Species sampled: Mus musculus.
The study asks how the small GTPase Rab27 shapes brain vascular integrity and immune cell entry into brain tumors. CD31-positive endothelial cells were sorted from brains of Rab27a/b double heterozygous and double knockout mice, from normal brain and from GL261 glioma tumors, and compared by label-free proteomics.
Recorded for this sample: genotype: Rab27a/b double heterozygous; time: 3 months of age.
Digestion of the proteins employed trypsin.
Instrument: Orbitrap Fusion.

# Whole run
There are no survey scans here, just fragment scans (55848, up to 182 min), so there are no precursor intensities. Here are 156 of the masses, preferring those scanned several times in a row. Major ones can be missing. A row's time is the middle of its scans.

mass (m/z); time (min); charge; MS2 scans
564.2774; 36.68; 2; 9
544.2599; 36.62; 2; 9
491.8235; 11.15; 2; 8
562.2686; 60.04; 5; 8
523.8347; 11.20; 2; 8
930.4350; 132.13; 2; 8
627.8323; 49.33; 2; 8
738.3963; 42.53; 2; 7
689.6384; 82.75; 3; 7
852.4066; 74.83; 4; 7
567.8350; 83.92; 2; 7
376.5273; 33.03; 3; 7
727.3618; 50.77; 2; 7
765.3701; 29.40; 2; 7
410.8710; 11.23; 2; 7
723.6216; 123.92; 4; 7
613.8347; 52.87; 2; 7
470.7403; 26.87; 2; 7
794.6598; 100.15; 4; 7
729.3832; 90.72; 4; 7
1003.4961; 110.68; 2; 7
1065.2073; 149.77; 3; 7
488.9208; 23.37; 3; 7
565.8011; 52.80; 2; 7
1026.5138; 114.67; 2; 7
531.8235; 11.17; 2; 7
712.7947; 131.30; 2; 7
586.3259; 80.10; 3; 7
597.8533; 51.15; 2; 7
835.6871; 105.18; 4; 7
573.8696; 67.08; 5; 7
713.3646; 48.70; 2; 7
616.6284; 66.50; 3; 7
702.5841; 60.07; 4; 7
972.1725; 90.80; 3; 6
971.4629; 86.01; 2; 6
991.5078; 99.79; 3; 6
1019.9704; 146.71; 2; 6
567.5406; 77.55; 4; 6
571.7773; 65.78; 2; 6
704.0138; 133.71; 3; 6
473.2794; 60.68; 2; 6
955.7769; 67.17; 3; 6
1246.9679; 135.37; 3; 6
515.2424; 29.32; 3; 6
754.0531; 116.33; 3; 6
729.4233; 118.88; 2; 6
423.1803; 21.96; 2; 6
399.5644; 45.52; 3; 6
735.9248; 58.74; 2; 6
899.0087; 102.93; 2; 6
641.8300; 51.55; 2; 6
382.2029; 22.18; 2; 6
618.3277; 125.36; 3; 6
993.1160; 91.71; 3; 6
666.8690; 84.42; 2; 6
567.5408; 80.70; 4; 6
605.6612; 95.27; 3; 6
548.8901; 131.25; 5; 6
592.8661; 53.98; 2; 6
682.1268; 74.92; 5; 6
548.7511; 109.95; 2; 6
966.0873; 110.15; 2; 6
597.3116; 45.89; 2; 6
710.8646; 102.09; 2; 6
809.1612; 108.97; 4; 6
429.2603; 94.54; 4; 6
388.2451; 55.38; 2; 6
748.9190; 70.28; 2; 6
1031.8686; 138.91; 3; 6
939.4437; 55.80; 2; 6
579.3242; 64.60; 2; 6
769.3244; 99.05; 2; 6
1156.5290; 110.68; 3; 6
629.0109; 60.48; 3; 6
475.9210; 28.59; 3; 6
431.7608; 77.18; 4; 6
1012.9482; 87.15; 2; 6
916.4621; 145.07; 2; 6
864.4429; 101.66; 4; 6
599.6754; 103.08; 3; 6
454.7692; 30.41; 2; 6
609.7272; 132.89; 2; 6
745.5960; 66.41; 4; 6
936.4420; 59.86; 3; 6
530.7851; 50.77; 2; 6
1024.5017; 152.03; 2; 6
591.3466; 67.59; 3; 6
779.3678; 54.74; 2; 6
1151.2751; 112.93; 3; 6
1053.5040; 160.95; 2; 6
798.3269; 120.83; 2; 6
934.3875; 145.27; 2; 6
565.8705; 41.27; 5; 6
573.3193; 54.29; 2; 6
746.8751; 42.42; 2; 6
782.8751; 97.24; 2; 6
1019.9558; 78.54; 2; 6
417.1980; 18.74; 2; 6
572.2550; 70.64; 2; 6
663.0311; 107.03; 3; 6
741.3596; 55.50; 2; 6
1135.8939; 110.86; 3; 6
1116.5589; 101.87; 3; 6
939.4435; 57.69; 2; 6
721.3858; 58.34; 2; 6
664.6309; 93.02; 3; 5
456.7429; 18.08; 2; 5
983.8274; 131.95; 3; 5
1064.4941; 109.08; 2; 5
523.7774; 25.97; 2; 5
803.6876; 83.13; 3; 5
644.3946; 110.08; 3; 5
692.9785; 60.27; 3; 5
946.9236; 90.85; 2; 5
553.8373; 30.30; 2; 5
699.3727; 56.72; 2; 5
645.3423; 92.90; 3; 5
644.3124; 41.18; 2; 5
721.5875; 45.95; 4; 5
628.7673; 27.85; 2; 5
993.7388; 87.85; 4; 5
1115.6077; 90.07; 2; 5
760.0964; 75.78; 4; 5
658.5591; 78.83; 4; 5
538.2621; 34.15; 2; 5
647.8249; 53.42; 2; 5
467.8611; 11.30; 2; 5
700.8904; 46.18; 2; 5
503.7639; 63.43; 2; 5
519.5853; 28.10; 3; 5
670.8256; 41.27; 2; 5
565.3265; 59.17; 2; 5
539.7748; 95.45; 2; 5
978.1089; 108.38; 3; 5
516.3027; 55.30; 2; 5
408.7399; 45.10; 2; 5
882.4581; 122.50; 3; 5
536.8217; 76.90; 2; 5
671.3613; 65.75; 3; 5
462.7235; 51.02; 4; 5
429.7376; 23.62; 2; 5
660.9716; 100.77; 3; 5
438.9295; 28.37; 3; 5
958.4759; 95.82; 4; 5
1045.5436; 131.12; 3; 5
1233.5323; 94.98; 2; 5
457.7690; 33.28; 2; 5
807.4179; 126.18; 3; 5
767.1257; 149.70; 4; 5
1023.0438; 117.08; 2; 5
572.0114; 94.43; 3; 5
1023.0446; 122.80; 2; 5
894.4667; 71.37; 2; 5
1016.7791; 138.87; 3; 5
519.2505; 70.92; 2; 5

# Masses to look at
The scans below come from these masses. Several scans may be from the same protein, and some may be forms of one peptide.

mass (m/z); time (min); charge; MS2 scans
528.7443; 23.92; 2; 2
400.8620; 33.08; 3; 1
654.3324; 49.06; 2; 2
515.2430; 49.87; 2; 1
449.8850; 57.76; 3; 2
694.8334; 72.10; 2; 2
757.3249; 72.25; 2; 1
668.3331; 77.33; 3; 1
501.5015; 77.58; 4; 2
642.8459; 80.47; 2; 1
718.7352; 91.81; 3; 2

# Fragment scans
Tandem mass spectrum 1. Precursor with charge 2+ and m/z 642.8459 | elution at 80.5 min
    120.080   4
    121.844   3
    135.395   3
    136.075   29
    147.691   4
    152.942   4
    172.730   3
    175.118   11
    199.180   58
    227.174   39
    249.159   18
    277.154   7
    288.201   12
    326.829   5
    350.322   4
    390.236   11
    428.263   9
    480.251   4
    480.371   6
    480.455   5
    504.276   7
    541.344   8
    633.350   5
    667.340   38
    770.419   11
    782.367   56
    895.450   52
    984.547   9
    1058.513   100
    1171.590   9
Best candidate: ILYLDYSEIR
Posterior probability: 99%
Protein: Extended synaptotagmin-1 (Esyt1, Q3U7R1)
What each peak is: imm. Y = 136.075 | y1 = 175.118 | a2 = 199.180 | b2 = 227.174 | internal-LY-CO = 249.159 | internal-LY = 277.154 | y2 = 288.201 | b3 = 390.236 | y4 = 504.276 | y5 = 667.340 | y6 = 782.367 | y7 = 895.450 | y8 = 1058.513 | y9 = 1171.590

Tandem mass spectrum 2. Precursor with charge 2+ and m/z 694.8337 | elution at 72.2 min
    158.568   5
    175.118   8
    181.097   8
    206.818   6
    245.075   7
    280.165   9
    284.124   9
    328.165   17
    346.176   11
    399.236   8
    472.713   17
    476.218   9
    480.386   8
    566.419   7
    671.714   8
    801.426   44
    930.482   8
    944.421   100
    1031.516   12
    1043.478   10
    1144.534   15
Best candidate: FPTVPGAQDWDR
Posterior probability: 90%
Protein: Extended synaptotagmin-1 (Esyt1, Q3U7R1)
What each peak is: y1 = 175.118 | b3-H2O = 328.165 | b3 = 346.176 | y8 2+ = 472.713 | y8 = 944.421 | y9 = 1043.478 | y10 = 1144.534

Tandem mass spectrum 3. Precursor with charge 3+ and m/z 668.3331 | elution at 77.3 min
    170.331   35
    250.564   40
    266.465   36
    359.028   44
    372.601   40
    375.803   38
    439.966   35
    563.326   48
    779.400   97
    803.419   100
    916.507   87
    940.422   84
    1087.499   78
Best candidate: RPPSAFFLFC[+58.0055]SEYRPK
Posterior probability: 90%
Protein: High mobility group protein B1 (Hmgb1, P63158)
What each peak is: y4 = 563.326 | y6 = 779.400 | b7 = 803.419 | b8 = 916.507 | y7 = 940.422 | y8 = 1087.499

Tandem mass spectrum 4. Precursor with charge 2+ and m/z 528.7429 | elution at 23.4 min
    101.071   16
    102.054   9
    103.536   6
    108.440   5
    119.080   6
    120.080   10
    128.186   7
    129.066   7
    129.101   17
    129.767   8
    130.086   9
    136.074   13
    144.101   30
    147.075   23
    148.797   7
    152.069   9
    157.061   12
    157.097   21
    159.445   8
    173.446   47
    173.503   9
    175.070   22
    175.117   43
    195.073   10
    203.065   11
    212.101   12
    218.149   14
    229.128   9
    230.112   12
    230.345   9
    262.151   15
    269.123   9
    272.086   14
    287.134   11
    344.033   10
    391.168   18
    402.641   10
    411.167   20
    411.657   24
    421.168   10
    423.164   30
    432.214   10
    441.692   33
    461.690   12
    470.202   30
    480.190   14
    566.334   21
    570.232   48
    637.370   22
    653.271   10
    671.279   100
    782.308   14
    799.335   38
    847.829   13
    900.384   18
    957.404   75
Best candidate: VGTQTFC[+58.0055]SR
Posterior probability: 90%
Protein: Extended synaptotagmin-1 (Esyt1, Q3U7R1)
What each peak is: imm. Q = 101.071 | imm. F = 120.080 | a2 = 129.101 | b2 = 157.097 | y1 = 175.117 | internal-TQ-H2O = 212.101 | internal-TQ = 230.112 | y2 = 262.151 | internal-GTQ-H2O = 269.123 | internal-GTQ = 287.134 | y6-H2O 2+ = 391.168 | y3 = 423.164 | y7-H2O 2+ = 441.692 | y8-H2O 2+ = 470.202 | y4 = 570.232 | y5-H2O = 653.271 | y5 = 671.279 | y6-NH3 = 782.308 | y6 = 799.335 | y7 = 900.384 | y8 = 957.404

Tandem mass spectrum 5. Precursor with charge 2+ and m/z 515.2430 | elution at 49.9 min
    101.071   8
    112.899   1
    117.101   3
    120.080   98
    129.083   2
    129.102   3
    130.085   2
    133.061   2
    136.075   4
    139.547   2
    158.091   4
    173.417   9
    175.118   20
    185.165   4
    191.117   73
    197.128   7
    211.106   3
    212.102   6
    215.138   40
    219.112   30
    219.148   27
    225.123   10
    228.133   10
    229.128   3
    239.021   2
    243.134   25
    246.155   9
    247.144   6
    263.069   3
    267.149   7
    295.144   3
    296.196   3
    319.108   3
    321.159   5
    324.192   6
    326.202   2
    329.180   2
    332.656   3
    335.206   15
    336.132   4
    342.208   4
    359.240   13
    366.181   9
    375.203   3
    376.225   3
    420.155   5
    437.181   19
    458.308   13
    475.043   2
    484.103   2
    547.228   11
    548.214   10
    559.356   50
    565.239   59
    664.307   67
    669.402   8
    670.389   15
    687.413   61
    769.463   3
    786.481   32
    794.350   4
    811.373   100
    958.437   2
Best candidate: AFFVQTC[+58.0055]R
Posterior probability: 90%
Protein: High mobility group protein B1 (Hmgb1, P63158) (or a close relative)
What each peak is: imm. Q = 101.071 | imm. F = 120.080 | y1-NH3 = 158.091 | y1 = 175.118 | a2 = 191.117 | b2 = 219.112 | internal-FV-CO = 219.148 | internal-VQ = 228.133 | internal-FV = 247.144 | internal-TC[+58.0055] = 263.069 | internal-FF-CO = 267.149 | internal-FF = 295.144 | y2-NH3 = 319.108 | internal-VQT = 329.180 | y5 2+ = 332.656 | y2 = 336.132 | b3 = 366.181 | internal-FVQ = 375.203 | y3-NH3 = 420.155 | y3 = 437.181 | y4-H2O = 547.228 | y4-NH3 = 548.214 | y4 = 565.239 | y5 = 664.307 | y6-NH3 = 794.350 | y6 = 811.373 | y7 = 958.437

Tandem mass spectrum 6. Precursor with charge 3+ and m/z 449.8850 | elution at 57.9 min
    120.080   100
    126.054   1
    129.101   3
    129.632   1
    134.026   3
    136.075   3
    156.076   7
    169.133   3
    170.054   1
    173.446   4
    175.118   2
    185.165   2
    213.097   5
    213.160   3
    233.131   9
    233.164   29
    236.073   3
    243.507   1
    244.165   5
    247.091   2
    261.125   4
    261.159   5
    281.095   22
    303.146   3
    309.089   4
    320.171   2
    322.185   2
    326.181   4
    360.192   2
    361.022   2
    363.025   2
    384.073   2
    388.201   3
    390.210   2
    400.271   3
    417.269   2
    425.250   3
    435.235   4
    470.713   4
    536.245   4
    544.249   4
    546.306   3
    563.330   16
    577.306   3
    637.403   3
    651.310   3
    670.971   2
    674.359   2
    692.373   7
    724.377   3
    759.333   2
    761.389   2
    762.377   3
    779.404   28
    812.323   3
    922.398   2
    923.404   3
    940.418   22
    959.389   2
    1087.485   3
Relative to scan 3, this peptide measures about 655.34 Da lighter. The peaks in common include that scan's y4, y6, y7 and y8. Moved by the same mass: that scan's b8 to 261.159 (b2 here).
Best candidate: FLFC[+58.0055]SEYRPK
Posterior probability: 90%
Protein: High mobility group protein B1 (Hmgb1, P63158)
What each peak is: imm. F = 120.080 | y1-H2O = 129.101 | imm. Y = 136.075 | a2 = 233.164 | y2 = 244.165 | b2 = 261.159 | internal-FC[+58.0055]-CO = 281.095 | internal-FC[+58.0055] = 309.089 | internal-YR = 320.171 | y6 2+ = 390.210 | y3 = 400.271 | y7 2+ = 470.713 | internal-SEYR = 536.245 | y8 2+ = 544.249 | y4-NH3 = 546.306 | y4 = 563.330 | y5-H2O = 674.359 | y5 = 692.373 | y6-H2O = 761.389 | y6-NH3 = 762.377 | y6 = 779.404 | y7-H2O = 922.398 | y7-NH3 = 923.404 | y7 = 940.418 | y8 = 1087.485

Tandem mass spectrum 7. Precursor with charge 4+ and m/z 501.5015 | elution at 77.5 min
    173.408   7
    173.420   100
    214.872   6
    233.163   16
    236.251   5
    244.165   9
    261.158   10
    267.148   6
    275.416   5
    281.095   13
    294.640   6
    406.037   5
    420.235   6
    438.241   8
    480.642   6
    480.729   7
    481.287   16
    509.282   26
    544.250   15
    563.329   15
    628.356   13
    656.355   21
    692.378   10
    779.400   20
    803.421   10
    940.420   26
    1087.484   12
The same neutral mass as scan 3, in a different charge state and at about the same time. The peaks in common include that scan's b7, y4, y6, y7 and y8.
Best candidate: RPPSAFFLFC[+58.0055]SEYRPK
Posterior probability: 90%
Protein: High mobility group protein B1 (Hmgb1, P63158)
What each peak is: internal-FL-CO = 233.163 | y2 = 244.165 | internal-FL = 261.158 | b4-H2O = 420.235 | b4 = 438.241 | a5 = 481.287 | b5 = 509.282 | y8 2+ = 544.250 | y4 = 563.329 | a6 = 628.356 | b6 = 656.355 | y5 = 692.378 | y6 = 779.400 | b7 = 803.421 | y7 = 940.420 | y8 = 1087.484

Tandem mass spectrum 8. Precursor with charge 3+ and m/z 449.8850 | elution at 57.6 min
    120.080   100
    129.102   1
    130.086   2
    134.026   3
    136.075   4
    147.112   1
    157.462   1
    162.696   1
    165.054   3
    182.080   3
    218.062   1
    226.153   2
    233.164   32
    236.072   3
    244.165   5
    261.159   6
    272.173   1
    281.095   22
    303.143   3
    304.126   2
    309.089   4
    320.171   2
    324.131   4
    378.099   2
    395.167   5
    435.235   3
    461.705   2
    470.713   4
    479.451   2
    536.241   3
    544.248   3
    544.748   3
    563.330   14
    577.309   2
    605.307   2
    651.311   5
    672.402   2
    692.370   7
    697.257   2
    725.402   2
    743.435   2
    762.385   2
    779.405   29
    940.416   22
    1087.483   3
Same precursor as scan 6 and at about the same time. The peaks in common include scan 6's y2, y4, y5, y6, y7, y7 2+, y8 and y8 2+.
Best candidate: FLFC[+58.0055]SEYRPK
Posterior probability: 90%
Protein: High mobility group protein B1 (Hmgb1, P63158)
What each peak is: imm. F = 120.080 | y1-H2O = 129.102 | y1-NH3 = 130.086 | imm. Y = 136.075 | y1 = 147.112 | y2-H2O = 226.153 | a2 = 233.164 | y2 = 244.165 | b2 = 261.159 | internal-FC[+58.0055]-CO = 281.095 | internal-FC[+58.0055] = 309.089 | internal-YR = 320.171 | internal-C[+58.0055]SE = 378.099 | y7-H2O 2+ = 461.705 | y7 2+ = 470.713 | y8 2+ = 544.248 | y8 2+ isotope = 544.748 | y4 = 563.330 | y5 = 692.370 | y6-NH3 = 762.385 | y6 = 779.405 | y7 = 940.416 | y8 = 1087.483

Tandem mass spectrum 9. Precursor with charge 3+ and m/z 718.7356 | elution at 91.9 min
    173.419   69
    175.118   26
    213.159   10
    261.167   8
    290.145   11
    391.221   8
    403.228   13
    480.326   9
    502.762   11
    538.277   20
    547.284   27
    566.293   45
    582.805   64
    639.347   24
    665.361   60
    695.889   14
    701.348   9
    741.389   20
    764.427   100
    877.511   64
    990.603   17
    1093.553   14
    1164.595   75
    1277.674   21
Best candidate: GITSRPEPPSAAILVVYLDR
Posterior probability: 99%
Protein: Extended synaptotagmin-1 (Esyt1, Q3U7R1)
What each peak is: y1 = 175.118 | internal-LV = 213.159 | y2 = 290.145 | y3 = 403.228 | b10-H2O 2+ = 502.762 | b11-H2O 2+ = 538.277 | b11 2+ = 547.284 | y4 = 566.293 | b12 2+ = 582.805 | b13 2+ = 639.347 | y5 = 665.361 | b14 2+ = 695.889 | b7 = 741.389 | y6 = 764.427 | y7 = 877.511 | y8 = 990.603 | b11 = 1093.553 | b12 = 1164.595 | b13 = 1277.674

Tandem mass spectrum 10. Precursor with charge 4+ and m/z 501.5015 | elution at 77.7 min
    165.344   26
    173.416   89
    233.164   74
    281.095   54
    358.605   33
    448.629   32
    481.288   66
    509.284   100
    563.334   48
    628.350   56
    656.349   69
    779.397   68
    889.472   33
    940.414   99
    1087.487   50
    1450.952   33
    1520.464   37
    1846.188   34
Same precursor as scan 7 and at about the same time. The peaks in common include scan 7's b5, b6, y4, y6, y7 and y8.
Best candidate: RPPSAFFLFC[+58.0055]SEYRPK
Posterior probability: 90%
Protein: High mobility group protein B1 (Hmgb1, P63158)
What each peak is: a5 = 481.288 | b5 = 509.284 | y4 = 563.334 | b6 = 656.349 | y6 = 779.397 | y7 = 940.414 | y8 = 1087.487

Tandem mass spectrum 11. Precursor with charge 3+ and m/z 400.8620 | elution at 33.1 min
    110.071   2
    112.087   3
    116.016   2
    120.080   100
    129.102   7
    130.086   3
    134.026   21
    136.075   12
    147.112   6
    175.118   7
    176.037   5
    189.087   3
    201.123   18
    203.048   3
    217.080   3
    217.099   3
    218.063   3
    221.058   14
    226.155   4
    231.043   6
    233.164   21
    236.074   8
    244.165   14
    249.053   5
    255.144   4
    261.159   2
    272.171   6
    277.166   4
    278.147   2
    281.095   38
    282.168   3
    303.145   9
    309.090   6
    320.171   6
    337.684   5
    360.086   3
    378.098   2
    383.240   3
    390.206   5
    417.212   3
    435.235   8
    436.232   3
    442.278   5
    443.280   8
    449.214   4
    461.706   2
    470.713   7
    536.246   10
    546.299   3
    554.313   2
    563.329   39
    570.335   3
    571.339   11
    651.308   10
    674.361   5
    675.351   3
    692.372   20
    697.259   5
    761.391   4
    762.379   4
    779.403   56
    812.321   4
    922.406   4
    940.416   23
Against scan 6, the neutral mass is about 147.07 Da lighter. Shared peaks include scan 6's y2, y4, y5, y6, y6 2+, y7 and y7 2+.
Best candidate: LFC[+58.0055]SEYRPK
Posterior probability: 90%
Protein: High mobility group protein B1 (Hmgb1, P63158)
What each peak is: imm. R-NH3 = 112.087 | imm. F = 120.080 | y1-H2O = 129.102 | y1-NH3 = 130.086 | imm. Y = 136.075 | y1 = 147.112 | internal-SE-CO = 189.087 | internal-SE = 217.080 | internal-C[+58.0055]S-CO = 221.058 | y2-H2O = 226.155 | internal-C[+58.0055]S-H2O = 231.043 | a2 = 233.164 | y2 = 244.165 | internal-C[+58.0055]S = 249.053 | b2 = 261.159 | internal-FC[+58.0055]-CO = 281.095 | y4 2+ = 282.168 | internal-FC[+58.0055] = 309.090 | internal-YR = 320.171 | y5-H2O 2+ = 337.684 | internal-C[+58.0055]SE-H2O = 360.086 | internal-C[+58.0055]SE = 378.098 | y3-NH3 = 383.240 | y6 2+ = 390.206 | internal-EYR = 449.214 | y7-H2O 2+ = 461.706 | y7 2+ = 470.713 | internal-SEYR = 536.246 | y4-NH3 = 546.299 | y4 = 563.329 | y5-H2O = 674.361 | y5-NH3 = 675.351 | y5 = 692.372 | y6-H2O = 761.391 | y6-NH3 = 762.379 | y6 = 779.403 | y7-H2O = 922.406 | y7 = 940.416

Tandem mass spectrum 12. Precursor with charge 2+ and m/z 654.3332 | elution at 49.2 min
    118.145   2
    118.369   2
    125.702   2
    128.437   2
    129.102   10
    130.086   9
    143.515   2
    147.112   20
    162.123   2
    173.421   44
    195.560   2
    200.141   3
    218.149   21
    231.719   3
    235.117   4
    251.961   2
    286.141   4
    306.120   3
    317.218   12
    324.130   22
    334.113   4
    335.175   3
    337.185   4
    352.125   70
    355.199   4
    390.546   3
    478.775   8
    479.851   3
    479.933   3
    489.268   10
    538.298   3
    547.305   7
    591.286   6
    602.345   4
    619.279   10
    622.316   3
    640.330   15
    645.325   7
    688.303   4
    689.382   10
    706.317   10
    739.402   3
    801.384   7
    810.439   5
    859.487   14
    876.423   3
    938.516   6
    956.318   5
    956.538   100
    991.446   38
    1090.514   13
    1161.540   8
Best candidate: [Formyl]-GEHPGLSIGDVAK
Posterior probability: 80%
Protein: High mobility group protein B1 (Hmgb1, P63158), if the peptide is right
What each peak is: y1-H2O = 129.102 | y1-NH3 = 130.086 | y1 = 147.112 | y2-H2O = 200.141 | y2 = 218.149 | internal-HP = 235.117 | internal-IGD = 286.141 | y3 = 317.218 | a3 = 324.130 | b3-H2O = 334.113 | b3 = 352.125 | internal-PGLS = 355.199 | y10 2+ = 478.775 | y5 = 489.268 | y11-H2O 2+ = 538.298 | y11 2+ = 547.305 | a6 = 591.286 | y6 = 602.345 | b6 = 619.279 | parent-H2O 2+ = 645.325 | b7-H2O = 688.303 | y7 = 689.382 | b7 = 706.317 | b8-H2O = 801.384 | y9 = 859.487 | b9 = 876.423 | y10-H2O = 938.516 | y10 = 956.538 | b10 = 991.446 | b11 = 1090.514 | b12 = 1161.540

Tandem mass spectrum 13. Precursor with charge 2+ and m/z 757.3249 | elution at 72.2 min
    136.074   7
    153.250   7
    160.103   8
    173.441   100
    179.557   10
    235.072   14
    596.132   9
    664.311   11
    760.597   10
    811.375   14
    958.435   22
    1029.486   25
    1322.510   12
Against scan 5, this peptide measures about 484.16 Da heavier. Shared peaks include scan 5's y5, y6 and y7.
Best candidate: M[+15.9949]SSYAFFVQTC[+58.0055]R
Posterior probability: 90%
Protein: High mobility group protein B1 (Hmgb1, P63158) (or a close relative)
What each peak is: imm. Y = 136.074 | b2 = 235.072 | y5 = 664.311 | y6 = 811.375 | y7 = 958.435 | y8 = 1029.486 | b11-NH3 = 1322.510

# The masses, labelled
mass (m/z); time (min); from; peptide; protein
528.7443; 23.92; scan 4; VGTQTFC[+58.0055]SR; Esyt1
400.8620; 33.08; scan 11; LFC[+58.0055]SEYRPK; Hmgb1
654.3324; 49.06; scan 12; [Formyl]-GEHPGLSIGDVAK (uncertain); Hmgb1, if the peptide is right
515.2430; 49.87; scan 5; AFFVQTC[+58.0055]R; Hmgb1 (or a close relative)
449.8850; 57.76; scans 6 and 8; FLFC[+58.0055]SEYRPK; Hmgb1
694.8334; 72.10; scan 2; FPTVPGAQDWDR; Esyt1
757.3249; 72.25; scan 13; M[+15.9949]SSYAFFVQTC[+58.0055]R; Hmgb1 (or a close relative)
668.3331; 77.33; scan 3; RPPSAFFLFC[+58.0055]SEYRPK; Hmgb1
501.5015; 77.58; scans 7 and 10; RPPSAFFLFC[+58.0055]SEYRPK; Hmgb1
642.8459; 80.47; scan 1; ILYLDYSEIR; Esyt1
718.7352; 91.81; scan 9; GITSRPEPPSAAILVVYLDR; Esyt1

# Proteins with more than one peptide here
- Scans 1, 2, 4 and 9: 4 peptides of Extended synaptotagmin-1 (Esyt1, Q3U7R1). These scans cover residues 354-362, 457-476 and 585-606 of its 1092 residues.
- Scans 3, 5, 6, 7, 8, 10, 11 and 13: 5 peptides of High mobility group protein B1 (Hmgb1, P63158). These scans cover residues 13-24 and 97-112 of its 215 residues. 2 of the peptides could also come from a close relative. Scan 12 may belong here too.